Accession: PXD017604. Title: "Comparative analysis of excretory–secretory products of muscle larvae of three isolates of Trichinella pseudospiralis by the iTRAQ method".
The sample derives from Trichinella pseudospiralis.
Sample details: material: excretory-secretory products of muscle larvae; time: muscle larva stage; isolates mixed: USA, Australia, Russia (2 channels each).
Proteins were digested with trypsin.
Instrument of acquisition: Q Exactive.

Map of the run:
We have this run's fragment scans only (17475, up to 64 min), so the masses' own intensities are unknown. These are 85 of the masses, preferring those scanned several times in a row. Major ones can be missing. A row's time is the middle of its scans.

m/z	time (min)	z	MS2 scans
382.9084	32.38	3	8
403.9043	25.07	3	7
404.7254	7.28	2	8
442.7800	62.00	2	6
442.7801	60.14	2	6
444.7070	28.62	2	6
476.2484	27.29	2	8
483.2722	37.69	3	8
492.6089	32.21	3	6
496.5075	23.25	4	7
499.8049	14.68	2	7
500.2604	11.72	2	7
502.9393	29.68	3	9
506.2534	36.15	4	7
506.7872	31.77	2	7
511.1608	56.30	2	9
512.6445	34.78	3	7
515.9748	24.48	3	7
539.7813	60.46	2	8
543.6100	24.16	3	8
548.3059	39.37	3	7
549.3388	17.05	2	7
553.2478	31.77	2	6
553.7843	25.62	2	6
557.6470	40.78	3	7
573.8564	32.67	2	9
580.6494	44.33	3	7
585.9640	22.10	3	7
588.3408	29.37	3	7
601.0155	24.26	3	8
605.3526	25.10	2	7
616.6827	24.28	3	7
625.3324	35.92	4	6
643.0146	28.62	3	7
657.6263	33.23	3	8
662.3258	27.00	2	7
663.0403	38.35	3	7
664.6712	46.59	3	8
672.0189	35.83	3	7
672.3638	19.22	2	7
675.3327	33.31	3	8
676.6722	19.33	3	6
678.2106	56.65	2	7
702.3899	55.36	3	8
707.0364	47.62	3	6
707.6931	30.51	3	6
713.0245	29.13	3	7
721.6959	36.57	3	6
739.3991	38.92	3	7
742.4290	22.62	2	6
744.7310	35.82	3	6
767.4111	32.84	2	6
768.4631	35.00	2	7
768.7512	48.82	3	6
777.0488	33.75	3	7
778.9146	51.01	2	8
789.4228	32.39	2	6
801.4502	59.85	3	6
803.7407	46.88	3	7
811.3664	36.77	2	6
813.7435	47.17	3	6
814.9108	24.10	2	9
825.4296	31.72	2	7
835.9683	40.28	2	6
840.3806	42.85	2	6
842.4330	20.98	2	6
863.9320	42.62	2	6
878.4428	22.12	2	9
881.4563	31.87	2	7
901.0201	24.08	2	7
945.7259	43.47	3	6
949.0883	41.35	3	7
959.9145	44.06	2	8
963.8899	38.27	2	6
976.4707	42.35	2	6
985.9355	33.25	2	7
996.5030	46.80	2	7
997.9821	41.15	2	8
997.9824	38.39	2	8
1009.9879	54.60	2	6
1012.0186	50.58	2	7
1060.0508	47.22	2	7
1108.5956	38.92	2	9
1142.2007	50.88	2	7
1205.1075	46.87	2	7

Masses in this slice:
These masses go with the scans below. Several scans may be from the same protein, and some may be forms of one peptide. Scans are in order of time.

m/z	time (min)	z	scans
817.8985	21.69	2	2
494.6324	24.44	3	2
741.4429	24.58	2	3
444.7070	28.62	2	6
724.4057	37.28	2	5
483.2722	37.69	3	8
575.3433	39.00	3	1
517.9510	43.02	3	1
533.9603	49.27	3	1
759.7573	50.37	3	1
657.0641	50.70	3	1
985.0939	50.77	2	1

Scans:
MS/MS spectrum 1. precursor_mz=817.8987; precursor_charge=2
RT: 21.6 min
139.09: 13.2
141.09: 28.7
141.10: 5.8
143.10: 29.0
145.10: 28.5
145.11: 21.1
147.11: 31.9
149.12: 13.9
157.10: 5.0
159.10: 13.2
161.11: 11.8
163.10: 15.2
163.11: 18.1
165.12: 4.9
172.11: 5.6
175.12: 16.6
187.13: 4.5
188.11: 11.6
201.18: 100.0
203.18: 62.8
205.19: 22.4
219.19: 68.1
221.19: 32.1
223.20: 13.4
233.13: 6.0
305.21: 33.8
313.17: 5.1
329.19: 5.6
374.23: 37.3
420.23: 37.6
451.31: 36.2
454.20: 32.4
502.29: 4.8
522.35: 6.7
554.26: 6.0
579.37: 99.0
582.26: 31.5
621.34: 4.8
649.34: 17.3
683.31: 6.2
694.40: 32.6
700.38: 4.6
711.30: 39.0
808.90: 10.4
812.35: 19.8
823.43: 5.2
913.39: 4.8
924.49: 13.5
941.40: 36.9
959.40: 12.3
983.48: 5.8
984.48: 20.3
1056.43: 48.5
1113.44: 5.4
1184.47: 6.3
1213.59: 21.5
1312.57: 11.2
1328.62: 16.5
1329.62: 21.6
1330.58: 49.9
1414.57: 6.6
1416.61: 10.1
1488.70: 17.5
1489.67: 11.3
Match: (+304.21)-C(+45.99)QETEN(+0.98)GAK(+304.21)
Estimated confidence: confident
From: Uncharacterized protein (T4B_3, A0A0V1H1P3)
Peak labels: tag ion = 305.21 | y1+ = 451.31 | b1+ = 454.20 | y2+ = 522.35 | a2+ = 554.26 | y3+ = 579.37 | b2+ = 582.26 | a3+ = 683.31 | y4+ = 694.40 | b3+ = 711.30 | parent-H2O++ = 808.90 | b4+ = 812.35 | y5+ = 823.43 | a5+ = 913.39 | y6+ = 924.49 | b5+ = 941.40 | b6+ = 1056.43 | b7+ = 1113.44 | b8+ = 1184.47

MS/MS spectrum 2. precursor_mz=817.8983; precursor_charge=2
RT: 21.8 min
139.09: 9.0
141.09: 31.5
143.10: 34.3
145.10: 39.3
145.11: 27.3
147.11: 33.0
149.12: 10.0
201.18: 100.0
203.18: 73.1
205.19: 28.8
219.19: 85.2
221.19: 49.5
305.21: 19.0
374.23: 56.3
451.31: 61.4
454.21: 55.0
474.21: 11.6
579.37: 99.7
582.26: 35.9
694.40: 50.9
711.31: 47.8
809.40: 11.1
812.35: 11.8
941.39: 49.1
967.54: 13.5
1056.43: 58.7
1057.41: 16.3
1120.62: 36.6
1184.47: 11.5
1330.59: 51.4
The same precursor as scan 1 and at about the same time. The peaks in common include that scan's b2+, b3+, b4+, b5+, b8+, y1+, y3+ and y4+.
Match: (+304.21)-C(+45.99)QETEN(+0.98)GAK(+304.21)
Estimated confidence: confident
From: Uncharacterized protein (T4B_3, A0A0V1H1P3)
Peak labels: y1+ = 451.31 | b1+ = 454.21 | y3+ = 579.37 | b2+ = 582.26 | y4+ = 694.40 | b3+ = 711.31 | b4+ = 812.35 | b5+ = 941.39 | b8+ = 1184.47

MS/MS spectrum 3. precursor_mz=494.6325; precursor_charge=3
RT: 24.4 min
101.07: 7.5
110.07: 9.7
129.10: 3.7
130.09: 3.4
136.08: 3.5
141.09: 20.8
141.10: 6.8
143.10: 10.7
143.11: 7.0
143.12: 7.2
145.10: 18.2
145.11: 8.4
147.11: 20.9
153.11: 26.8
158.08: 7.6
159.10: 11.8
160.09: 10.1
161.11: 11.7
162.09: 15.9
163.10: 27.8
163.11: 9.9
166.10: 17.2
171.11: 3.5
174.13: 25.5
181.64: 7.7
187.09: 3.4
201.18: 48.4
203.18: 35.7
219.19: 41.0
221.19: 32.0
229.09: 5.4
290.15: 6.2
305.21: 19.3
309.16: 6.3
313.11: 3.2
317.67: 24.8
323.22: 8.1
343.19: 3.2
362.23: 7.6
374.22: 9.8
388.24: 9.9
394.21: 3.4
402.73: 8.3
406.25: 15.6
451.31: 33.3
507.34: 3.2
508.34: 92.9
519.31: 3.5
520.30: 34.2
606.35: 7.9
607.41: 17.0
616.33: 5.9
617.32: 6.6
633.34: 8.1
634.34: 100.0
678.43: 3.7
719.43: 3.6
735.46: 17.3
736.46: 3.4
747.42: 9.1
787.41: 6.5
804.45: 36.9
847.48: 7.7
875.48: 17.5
Match: (+304.21)-TNNLGAVGK(+304.21)
Estimated confidence: confident
From: SCP domain-containing protein (T4E_191, A0A0V0Y356)
Peak labels: b1+ = 406.25 | y1+ = 451.31 | y2+ = 508.34 | b2+ = 520.30 | a3+ = 606.35 | y3+ = 607.41 | b3-H2O+ = 616.33 | b3-NH3+ = 617.32 | b3+ = 634.34 | y4+ = 678.43 | a4+ = 719.43 | y5+ = 735.46 | b4+ = 747.42 | b5-NH3+ = 787.41 | b5+ = 804.45 | a6+ = 847.48 | b6+ = 875.48

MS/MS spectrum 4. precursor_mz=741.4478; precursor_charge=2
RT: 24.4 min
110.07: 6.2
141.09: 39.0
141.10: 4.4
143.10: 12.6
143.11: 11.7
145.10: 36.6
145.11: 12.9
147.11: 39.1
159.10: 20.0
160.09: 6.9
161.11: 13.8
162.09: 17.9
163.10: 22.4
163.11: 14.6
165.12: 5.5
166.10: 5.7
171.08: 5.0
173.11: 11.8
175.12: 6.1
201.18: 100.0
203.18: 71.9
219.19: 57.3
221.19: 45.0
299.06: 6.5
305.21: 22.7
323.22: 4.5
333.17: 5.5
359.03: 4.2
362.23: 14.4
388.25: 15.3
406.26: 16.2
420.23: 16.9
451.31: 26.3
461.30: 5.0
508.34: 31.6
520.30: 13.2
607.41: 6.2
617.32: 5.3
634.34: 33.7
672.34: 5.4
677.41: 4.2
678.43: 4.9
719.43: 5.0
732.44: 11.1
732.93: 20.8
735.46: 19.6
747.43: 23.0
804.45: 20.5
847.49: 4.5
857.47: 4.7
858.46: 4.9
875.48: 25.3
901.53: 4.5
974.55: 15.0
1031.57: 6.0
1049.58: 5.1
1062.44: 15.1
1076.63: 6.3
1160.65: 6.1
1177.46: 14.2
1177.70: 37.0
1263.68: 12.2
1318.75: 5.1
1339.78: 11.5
Same neutral mass as scan 3, at another charge and at about the same time. The peaks in common include scan 3's b4+, b5+, b6+, y1+, y2+, y3+, y4+ and y5+.
Match: (+304.21)-TNNLGAVGK(+304.21)
Estimated confidence: confident
From: SCP domain-containing protein (T4E_191, A0A0V0Y356)
Peak labels: tag ion = 305.21 | b1+ = 406.26 | y1+ = 451.31 | y2+ = 508.34 | b2+ = 520.30 | y3+ = 607.41 | b3-NH3+ = 617.32 | b3+ = 634.34 | y4+ = 678.43 | a4+ = 719.43 | parent-H2O++ = 732.44 | parent-NH3++ = 732.93 | y5+ = 735.46 | b4+ = 747.43 | b5+ = 804.45 | a6+ = 847.49 | b6-H2O+ = 857.47 | b6-NH3+ = 858.46 | b6+ = 875.48 | b7+ = 974.55 | b8+ = 1031.57 | y8+ = 1076.63

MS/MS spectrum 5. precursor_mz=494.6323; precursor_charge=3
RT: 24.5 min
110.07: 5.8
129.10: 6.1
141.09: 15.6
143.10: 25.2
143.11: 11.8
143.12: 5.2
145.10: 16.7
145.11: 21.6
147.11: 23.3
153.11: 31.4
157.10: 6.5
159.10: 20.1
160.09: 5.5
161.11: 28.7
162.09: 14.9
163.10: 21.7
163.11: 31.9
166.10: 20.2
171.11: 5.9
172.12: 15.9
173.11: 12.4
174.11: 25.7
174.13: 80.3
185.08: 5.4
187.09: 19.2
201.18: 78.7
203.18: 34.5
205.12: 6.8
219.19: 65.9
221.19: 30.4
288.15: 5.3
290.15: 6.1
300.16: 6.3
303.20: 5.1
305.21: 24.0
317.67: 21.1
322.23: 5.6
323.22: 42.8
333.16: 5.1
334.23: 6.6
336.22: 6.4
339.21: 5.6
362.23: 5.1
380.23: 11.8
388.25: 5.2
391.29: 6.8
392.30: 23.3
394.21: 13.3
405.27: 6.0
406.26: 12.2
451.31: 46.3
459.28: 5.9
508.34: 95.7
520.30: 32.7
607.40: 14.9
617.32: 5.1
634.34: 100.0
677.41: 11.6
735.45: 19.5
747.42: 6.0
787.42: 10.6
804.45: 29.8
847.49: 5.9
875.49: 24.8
Same precursor as scan 3 and at about the same time. The peaks in common include that scan's b3+, b4+, b5+, b6+, y1+, y2+, y3+ and y5+.
Match: (+304.21)-TNNLGAVGK(+304.21)
Estimated confidence: confident
From: SCP domain-containing protein (T4E_191, A0A0V0Y356)
Peak labels: tag ion = 305.21 | b1+ = 406.26 | y1+ = 451.31 | y2+ = 508.34 | b2+ = 520.30 | y3+ = 607.40 | b3-NH3+ = 617.32 | b3+ = 634.34 | y5+ = 735.45 | b4+ = 747.42 | b5-NH3+ = 787.42 | b5+ = 804.45 | a6+ = 847.49 | b6+ = 875.49

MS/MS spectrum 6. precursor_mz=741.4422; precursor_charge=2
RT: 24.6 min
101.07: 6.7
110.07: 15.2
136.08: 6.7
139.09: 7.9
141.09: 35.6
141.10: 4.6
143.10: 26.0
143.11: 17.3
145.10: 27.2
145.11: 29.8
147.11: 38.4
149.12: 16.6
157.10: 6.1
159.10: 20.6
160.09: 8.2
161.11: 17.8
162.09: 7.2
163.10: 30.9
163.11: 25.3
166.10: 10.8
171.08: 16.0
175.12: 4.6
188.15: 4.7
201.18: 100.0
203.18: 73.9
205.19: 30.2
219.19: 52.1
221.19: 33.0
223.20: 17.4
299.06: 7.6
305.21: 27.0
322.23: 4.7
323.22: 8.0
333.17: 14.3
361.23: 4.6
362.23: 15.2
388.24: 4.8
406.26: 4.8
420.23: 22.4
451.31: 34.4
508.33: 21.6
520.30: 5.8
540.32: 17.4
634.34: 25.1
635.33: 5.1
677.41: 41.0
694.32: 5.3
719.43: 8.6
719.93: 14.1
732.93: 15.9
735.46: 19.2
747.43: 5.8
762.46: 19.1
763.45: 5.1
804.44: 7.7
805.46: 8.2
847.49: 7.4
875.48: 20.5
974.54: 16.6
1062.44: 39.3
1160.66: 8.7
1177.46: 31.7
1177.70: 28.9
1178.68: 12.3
Same neutral mass as scan 5, in a different charge state and at about the same time. Recurring here: that scan's b2+, b3+, b4+, b5+, b6+, y1+, y2+ and y5+.
Match: (+304.21)-TNNLGAVGK(+304.21)
Estimated confidence: fairly confident
From: SCP domain-containing protein (T4E_191, A0A0V0Y356)
Peak labels: b1+ = 406.26 | y1+ = 451.31 | y2+ = 508.33 | b2+ = 520.30 | b3+ = 634.34 | a4+ = 719.43 | parent-NH3++ = 732.93 | y5+ = 735.46 | b4+ = 747.43 | b5+ = 804.44 | a6+ = 847.49 | b6+ = 875.48 | b7+ = 974.54

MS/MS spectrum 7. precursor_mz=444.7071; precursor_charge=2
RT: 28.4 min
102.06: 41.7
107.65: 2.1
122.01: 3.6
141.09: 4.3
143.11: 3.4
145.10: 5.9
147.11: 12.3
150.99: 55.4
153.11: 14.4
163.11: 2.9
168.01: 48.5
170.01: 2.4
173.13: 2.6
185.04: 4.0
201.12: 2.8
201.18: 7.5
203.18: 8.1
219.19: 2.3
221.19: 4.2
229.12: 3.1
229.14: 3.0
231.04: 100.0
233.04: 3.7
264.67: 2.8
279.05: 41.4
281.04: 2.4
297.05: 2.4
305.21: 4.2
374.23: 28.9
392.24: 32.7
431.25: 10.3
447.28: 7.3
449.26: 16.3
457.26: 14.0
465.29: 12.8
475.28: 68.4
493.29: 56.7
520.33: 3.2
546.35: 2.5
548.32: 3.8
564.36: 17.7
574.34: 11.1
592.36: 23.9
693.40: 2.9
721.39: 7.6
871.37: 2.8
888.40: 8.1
Match: unassigned

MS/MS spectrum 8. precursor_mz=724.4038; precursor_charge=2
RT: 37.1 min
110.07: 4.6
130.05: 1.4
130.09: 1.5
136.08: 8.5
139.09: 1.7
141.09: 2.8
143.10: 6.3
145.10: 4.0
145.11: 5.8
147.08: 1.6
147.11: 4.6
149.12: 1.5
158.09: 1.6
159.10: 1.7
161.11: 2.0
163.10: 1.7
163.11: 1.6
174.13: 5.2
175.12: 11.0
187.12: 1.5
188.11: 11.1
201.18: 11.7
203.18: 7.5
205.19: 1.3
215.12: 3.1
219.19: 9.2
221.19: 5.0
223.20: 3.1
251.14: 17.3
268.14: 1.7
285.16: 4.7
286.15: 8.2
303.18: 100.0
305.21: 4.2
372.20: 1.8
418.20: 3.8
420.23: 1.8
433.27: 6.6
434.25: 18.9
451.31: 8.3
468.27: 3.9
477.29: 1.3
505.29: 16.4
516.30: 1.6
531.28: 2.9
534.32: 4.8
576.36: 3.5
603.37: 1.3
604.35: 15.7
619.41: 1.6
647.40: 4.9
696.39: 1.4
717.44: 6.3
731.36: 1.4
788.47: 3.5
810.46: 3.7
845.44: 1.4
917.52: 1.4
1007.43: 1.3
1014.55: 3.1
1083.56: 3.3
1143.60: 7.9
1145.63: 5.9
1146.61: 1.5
Match: (+304.21)-EAVIAELDQR
Estimated confidence: confident
From: Uncharacterized protein (T4B_3, A0A0V1H1P3)
Peak labels: y1-NH3+ = 158.09 | y1+ = 175.12 | y2-H2O+ = 285.16 | y2-NH3+ = 286.15 | y2+ = 303.18 | tag ion = 305.21 | y3+ = 418.20 | b1+ = 434.25 | a2+ = 477.29 | b2+ = 505.29 | y4+ = 531.28 | a3+ = 576.36 | b3+ = 604.35 | b4+ = 717.44 | y6+ = 731.36 | b5+ = 788.47 | b6+ = 917.52 | y9+ = 1014.55 | b8+ = 1145.63

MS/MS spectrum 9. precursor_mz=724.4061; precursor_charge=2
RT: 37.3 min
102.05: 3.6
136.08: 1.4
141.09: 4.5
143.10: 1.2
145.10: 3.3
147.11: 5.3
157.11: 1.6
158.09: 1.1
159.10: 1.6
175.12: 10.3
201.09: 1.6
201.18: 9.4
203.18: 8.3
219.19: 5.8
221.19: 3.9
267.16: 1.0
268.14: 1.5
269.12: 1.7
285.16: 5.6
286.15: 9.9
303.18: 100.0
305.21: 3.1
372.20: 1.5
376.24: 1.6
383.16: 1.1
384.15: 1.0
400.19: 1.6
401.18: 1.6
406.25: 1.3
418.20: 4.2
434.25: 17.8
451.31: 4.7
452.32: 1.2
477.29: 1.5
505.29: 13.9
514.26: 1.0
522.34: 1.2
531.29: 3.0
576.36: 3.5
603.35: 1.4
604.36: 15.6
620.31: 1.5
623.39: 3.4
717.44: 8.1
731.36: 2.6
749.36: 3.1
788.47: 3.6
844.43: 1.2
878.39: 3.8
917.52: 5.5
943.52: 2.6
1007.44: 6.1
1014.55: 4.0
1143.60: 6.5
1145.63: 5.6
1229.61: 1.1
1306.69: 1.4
Same precursor as scan 8 and at about the same time. Recurring here: scan 8's b6+, b8+, y1+, y2+, y3+, y4+, y6+ and y9+.
Match: (+304.21)-EAVIAELDQR
Estimated confidence: confident
From: Uncharacterized protein (T4B_3, A0A0V1H1P3)
Peak labels: E immonium = 102.05 | y1-H2O+ = 157.11 | y1-NH3+ = 158.09 | y1+ = 175.12 | internal AE = 201.09 | y2-H2O+ = 285.16 | y2-NH3+ = 286.15 | y2+ = 303.18 | tag ion = 305.21 | y3-H2O+ = 400.19 | y3-NH3+ = 401.18 | a1+ = 406.25 | y3+ = 418.20 | b1+ = 434.25 | a2+ = 477.29 | b2+ = 505.29 | y4-NH3+ = 514.26 | y4+ = 531.29 | a3+ = 576.36 | b3+ = 604.36 | b4+ = 717.44 | y6+ = 731.36 | b5+ = 788.47 | y7+ = 844.43 | b6+ = 917.52 | y8+ = 943.52 | y9+ = 1014.55 | b8+ = 1145.63

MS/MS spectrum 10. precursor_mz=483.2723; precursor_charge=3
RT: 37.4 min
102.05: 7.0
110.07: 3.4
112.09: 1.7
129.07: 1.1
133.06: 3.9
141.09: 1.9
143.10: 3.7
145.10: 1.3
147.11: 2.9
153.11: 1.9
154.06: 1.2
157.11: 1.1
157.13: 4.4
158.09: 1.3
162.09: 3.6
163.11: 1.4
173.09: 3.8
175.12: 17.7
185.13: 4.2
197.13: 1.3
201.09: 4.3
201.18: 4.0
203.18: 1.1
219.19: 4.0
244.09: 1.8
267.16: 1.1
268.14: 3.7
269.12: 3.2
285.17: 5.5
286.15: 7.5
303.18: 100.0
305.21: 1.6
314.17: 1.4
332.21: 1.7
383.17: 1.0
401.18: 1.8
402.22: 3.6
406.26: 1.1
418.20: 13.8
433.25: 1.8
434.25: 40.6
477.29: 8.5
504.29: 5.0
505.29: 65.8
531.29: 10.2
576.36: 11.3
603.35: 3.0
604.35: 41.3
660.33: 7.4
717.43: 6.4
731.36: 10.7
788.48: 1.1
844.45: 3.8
The same neutral mass as scan 8, in a different charge state and at about the same time. The peaks in common include scan 8's b3+, b4+, b5+, y1+, y2+, y3+, y4+ and y6+.
Match: (+304.21)-EAVIAELDQR
Estimated confidence: confident
From: Uncharacterized protein (T4B_3, A0A0V1H1P3)
Peak labels: E immonium = 102.05 | R-NH3 immonium = 112.09 | y1-H2O+ = 157.11 | internal IA-CO = 157.13 | y1-NH3+ = 158.09 | internal AE-CO = 173.09 | y1+ = 175.12 | internal IA = 185.13 | internal AE = 201.09 | internal DQ = 244.09 | y2-H2O+ = 285.17 | y2-NH3+ = 286.15 | y2+ = 303.18 | tag ion = 305.21 | internal IAE = 314.17 | y3-NH3+ = 401.18 | a1+ = 406.26 | y3+ = 418.20 | b1+ = 434.25 | a2+ = 477.29 | b2+ = 505.29 | y4+ = 531.29 | a3+ = 576.36 | b3+ = 604.35 | y5+ = 660.33 | b4+ = 717.43 | y6+ = 731.36 | b5+ = 788.48 | y7+ = 844.45

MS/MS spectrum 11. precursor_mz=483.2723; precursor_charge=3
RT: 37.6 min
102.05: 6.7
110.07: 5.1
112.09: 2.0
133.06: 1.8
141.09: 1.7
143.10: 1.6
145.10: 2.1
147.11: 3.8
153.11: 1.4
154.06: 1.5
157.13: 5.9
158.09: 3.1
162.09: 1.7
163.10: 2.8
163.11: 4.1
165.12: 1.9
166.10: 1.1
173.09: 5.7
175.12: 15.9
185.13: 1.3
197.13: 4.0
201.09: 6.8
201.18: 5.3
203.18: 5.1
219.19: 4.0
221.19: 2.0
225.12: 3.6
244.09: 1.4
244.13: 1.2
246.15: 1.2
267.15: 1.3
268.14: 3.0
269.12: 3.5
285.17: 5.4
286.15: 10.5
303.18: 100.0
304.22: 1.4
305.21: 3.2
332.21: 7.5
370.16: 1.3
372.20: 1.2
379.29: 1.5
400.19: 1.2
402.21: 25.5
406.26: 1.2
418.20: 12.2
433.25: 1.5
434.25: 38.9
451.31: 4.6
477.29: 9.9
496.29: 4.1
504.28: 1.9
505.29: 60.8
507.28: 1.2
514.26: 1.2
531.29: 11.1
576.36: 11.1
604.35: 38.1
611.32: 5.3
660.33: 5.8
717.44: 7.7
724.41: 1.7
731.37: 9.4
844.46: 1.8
Same precursor as scan 10 and at about the same time. The peaks in common include scan 10's b4+, y1+, y2+, y3+, y4+, y5+, y6+ and y7+.
Match: (+304.21)-EAVIAELDQR
Estimated confidence: confident
From: Uncharacterized protein (T4B_3, A0A0V1H1P3)
Peak labels: E immonium = 102.05 | R-NH3 immonium = 112.09 | internal IA-CO = 157.13 | y1-NH3+ = 158.09 | internal AE-CO = 173.09 | y1+ = 175.12 | internal IA = 185.13 | internal AE = 201.09 | internal DQ = 244.09 | y2-H2O+ = 285.17 | y2-NH3+ = 286.15 | y2+ = 303.18 | y3-H2O+ = 400.19 | a1+ = 406.26 | y3+ = 418.20 | b1+ = 434.25 | a2+ = 477.29 | b2+ = 505.29 | y4-NH3+ = 514.26 | y4+ = 531.29 | a3+ = 576.36 | b3+ = 604.35 | y5+ = 660.33 | b4+ = 717.44 | y6+ = 731.37 | y7+ = 844.46

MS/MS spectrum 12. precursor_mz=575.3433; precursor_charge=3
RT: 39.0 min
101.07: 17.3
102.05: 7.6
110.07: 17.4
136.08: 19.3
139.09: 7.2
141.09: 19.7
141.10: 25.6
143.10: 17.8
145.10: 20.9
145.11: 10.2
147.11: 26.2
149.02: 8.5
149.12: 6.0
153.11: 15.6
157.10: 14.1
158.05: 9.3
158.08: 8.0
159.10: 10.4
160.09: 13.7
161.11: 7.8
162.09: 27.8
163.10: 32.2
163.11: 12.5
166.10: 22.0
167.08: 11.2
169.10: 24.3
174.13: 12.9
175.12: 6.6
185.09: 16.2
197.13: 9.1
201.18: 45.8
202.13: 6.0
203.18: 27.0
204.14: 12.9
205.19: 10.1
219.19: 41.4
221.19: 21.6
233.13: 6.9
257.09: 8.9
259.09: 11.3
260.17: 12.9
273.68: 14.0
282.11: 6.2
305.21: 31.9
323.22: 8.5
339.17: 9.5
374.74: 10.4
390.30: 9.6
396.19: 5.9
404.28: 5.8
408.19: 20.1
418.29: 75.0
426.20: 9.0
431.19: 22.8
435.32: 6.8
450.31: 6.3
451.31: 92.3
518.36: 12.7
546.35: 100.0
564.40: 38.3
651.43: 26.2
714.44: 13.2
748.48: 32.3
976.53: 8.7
Match: (+304.21)-LQPAFDPSLK(+304.21)
Estimated confidence: confident
From: Flap endonuclease 1 (sls, A0A0V1JWZ8)
Peak labels: Q immonium = 101.07 | tag ion = 305.21 | y4++ = 374.74 | a1+ = 390.30 | b1+ = 418.29 | internal PAFD = 431.19 | y1+ = 451.31 | a2+ = 518.36 | b2+ = 546.35 | y2+ = 564.40 | y3+ = 651.43 | b4+ = 714.44 | y4+ = 748.48 | b6+ = 976.53

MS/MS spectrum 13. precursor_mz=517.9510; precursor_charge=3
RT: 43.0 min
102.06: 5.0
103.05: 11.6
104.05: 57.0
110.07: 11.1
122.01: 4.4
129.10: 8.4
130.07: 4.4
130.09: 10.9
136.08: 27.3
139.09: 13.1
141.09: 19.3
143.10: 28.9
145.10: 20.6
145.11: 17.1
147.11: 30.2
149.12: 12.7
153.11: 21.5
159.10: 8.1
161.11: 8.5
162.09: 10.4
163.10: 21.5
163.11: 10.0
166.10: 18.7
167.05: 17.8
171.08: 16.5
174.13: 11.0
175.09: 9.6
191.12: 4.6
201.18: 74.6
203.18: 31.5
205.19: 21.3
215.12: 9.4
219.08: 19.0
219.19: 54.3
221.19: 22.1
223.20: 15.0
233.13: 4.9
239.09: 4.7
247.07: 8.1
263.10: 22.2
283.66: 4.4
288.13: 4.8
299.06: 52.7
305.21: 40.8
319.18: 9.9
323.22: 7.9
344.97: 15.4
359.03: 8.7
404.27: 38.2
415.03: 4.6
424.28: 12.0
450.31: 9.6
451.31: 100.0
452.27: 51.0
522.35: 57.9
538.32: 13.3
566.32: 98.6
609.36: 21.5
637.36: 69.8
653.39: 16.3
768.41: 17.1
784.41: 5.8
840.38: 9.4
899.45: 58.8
Match: (+304.21)-FNAFDMAK(+304.21)
Estimated confidence: confident
From: Acrosin (SYNGR2, A0A0V0YH97)
Peak labels: M immonium = 104.05 | tag ion = 305.21 | a1+ = 424.28 | y1+ = 451.31 | b1+ = 452.27 | y2+ = 522.35 | a2+ = 538.32 | b2+ = 566.32 | a3+ = 609.36 | b3+ = 637.36 | y3+ = 653.39 | y4+ = 768.41 | b4+ = 784.41 | b5+ = 899.45

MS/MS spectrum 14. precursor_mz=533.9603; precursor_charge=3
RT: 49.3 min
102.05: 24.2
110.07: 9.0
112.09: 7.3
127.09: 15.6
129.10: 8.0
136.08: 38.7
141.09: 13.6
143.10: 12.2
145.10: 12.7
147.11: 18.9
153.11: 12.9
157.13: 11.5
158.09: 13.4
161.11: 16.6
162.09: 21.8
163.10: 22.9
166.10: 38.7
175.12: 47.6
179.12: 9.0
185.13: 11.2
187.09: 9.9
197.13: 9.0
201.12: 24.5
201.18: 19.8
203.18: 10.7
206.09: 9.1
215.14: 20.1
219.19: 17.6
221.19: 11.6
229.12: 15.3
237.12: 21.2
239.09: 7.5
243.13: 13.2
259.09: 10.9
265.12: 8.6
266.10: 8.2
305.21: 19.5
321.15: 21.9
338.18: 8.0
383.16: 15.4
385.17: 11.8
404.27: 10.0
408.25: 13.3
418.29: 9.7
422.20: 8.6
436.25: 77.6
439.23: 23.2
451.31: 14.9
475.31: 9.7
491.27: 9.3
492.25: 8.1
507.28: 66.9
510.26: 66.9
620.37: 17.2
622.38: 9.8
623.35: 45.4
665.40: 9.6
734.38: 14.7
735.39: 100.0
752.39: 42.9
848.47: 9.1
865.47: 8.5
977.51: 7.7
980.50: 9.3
Match: (+304.21)-LALDMEIATYR
Estimated confidence: confident
Peak labels: E immonium = 102.05 | R-NH3 immonium = 112.09 | Y immonium = 136.08 | y1-NH3+ = 158.09 | y1+ = 175.12 | tag ion = 305.21 | y2-NH3+ = 321.15 | y2+ = 338.18 | b1+ = 418.29 | y3-NH3+ = 422.20 | y3+ = 439.23 | y4-H2O+ = 492.25 | y4+ = 510.26 | y5+ = 623.35 | y6-H2O+ = 734.38 | y6+ = 752.39 | b5+ = 848.47 | b6+ = 977.51

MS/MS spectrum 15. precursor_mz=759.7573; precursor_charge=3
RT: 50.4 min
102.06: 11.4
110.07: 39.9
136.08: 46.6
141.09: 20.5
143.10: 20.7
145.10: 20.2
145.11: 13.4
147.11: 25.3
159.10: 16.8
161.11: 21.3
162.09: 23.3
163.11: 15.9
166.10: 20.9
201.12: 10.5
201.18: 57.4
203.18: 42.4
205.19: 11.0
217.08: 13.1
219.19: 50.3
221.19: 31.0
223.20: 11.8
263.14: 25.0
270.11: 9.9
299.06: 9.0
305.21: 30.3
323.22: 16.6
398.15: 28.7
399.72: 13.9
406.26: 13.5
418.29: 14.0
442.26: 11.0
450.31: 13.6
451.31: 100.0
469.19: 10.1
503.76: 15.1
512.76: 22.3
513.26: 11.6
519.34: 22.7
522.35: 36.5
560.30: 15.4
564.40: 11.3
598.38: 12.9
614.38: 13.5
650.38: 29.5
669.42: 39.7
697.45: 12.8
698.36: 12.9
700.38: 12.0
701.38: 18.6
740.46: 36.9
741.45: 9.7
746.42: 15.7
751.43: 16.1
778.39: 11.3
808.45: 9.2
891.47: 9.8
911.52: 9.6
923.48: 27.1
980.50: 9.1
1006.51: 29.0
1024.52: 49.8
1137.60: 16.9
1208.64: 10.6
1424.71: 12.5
Match: (+304.21)-TLMTGDTLATDIAFAK(+304.21)
Estimated confidence: confident
From: Phosphoglycolate phosphatase 2 (PGLP2, A0A0V0XVG7)
Peak labels: tag ion = 305.21 | b1+ = 406.26 | y1+ = 451.31 | b2+ = 519.34 | y2+ = 522.35 | b3+ = 650.38 | y3+ = 669.42 | y4+ = 740.46 | b4+ = 751.43 | b5+ = 808.45 | b6+ = 923.48 | b7-H2O+ = 1006.51 | b7+ = 1024.52 | b8+ = 1137.60 | b9+ = 1208.64 | b11+ = 1424.71

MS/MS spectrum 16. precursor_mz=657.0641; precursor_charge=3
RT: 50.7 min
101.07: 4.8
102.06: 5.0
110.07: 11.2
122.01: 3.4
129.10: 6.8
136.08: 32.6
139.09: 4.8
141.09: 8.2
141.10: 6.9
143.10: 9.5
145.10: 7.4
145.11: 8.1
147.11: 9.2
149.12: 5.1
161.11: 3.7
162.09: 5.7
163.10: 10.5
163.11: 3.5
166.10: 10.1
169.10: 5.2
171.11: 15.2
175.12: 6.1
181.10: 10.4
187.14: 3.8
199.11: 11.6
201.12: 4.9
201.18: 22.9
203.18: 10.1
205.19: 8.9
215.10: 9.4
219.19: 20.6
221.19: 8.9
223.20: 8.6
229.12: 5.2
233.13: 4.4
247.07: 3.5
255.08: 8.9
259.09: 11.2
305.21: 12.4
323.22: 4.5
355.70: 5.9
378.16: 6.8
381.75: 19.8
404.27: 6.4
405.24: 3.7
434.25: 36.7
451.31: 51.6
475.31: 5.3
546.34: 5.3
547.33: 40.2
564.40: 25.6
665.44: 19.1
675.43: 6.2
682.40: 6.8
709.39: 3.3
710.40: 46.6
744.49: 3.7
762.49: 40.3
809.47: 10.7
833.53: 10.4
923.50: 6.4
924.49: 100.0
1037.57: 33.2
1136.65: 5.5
Match: (+304.21)-ELYVDLVAPTLK(+304.21)
Estimated confidence: confident
From: Plancitoxin-1 (T4B_12208, A0A0V1IYK4)
Peak labels: E immonium = 102.06 | Y immonium = 136.08 | internal AP-CO = 141.10 | internal AP = 169.10 | internal VA = 171.11 | internal PT-H2O = 181.10 | internal PT = 199.11 | internal DL-CO = 201.12 | internal VD = 215.10 | internal DL = 229.12 | internal YVD = 378.16 | y4++ = 381.75 | b1+ = 434.25 | y1+ = 451.31 | b2+ = 547.33 | y2+ = 564.40 | y3+ = 665.44 | a3+ = 682.40 | b3+ = 710.40 | y4-H2O+ = 744.49 | y4+ = 762.49 | b4+ = 809.47 | y5+ = 833.53 | b5+ = 924.49 | b6+ = 1037.57 | b7+ = 1136.65

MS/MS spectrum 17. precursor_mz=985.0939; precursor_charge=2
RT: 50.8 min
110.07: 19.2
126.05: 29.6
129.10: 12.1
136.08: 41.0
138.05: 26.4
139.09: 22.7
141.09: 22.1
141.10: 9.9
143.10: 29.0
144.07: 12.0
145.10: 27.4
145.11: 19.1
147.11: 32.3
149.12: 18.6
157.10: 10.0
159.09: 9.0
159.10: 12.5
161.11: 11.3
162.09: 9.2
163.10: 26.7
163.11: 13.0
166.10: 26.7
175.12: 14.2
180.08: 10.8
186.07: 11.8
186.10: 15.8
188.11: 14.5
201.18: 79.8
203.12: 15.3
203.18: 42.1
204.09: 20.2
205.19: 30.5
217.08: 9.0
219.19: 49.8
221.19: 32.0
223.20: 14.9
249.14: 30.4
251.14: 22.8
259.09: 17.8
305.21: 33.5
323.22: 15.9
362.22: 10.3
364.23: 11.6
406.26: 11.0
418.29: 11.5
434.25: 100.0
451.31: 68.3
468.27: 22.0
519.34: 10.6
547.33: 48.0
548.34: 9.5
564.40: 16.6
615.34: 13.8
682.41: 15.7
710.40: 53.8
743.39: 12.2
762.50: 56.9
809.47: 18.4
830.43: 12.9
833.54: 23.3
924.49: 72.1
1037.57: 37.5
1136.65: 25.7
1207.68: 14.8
The same neutral mass as scan 16, in a different charge state and at about the same time. Recurring here: scan 16's b4+, b5+, b6+, b7+, y1+, y2+, y4+ and y5+.
Match: (+304.21)-ELYVDLVAPTLK(+304.21)
Estimated confidence: confident
From: Plancitoxin-1 (T4B_12208, A0A0V1IYK4)
Peak labels: Y immonium = 136.08 | tag ion = 305.21 | a1+ = 406.26 | b1+ = 434.25 | y1+ = 451.31 | a2+ = 519.34 | b2+ = 547.33 | y2+ = 564.40 | a3+ = 682.41 | b3+ = 710.40 | y4+ = 762.50 | b4+ = 809.47 | y5+ = 833.54 | b5+ = 924.49 | b6+ = 1037.57 | b7+ = 1136.65 | b8+ = 1207.68

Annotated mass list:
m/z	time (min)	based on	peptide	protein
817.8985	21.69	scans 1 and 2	(+304.21)-C(+45.99)QETEN(+0.98)GAK(+304.21)	Uncharacterized protein (A0A0V1H1P3)
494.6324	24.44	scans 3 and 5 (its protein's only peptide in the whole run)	(+304.21)-TNNLGAVGK(+304.21)	SCP domain-containing protein (A0A0V0Y356) (rests on one peptide)
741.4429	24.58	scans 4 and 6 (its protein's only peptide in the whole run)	(+304.21)-TNNLGAVGK(+304.21)	SCP domain-containing protein (A0A0V0Y356) (rests on one peptide)
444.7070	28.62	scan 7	unknown	-
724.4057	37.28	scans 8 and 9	(+304.21)-EAVIAELDQR	Uncharacterized protein (A0A0V1H1P3)
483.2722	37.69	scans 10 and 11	(+304.21)-EAVIAELDQR	Uncharacterized protein (A0A0V1H1P3)
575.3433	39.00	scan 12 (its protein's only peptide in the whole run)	(+304.21)-LQPAFDPSLK(+304.21)	sls (rests on one peptide)
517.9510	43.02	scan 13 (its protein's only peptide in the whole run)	(+304.21)-FNAFDMAK(+304.21)	SYNGR2 (rests on one peptide)
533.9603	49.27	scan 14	(+304.21)-LALDMEIATYR	-
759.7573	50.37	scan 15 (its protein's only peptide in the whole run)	(+304.21)-TLMTGDTLATDIAFAK(+304.21)	PGLP2 (rests on one peptide)
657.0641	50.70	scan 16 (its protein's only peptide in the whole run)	(+304.21)-ELYVDLVAPTLK(+304.21)	Plancitoxin-1 (A0A0V1IYK4) (rests on one peptide)
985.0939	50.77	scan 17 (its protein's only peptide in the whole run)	(+304.21)-ELYVDLVAPTLK(+304.21)	Plancitoxin-1 (A0A0V1IYK4) (rests on one peptide)

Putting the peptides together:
- Scans 1, 2, 8, 9, 10 and 11: 2 peptides of Uncharacterized protein (T4B_3, A0A0V1H1P3). These scans cover residues 53-62 and 80-88 of its 155 residues.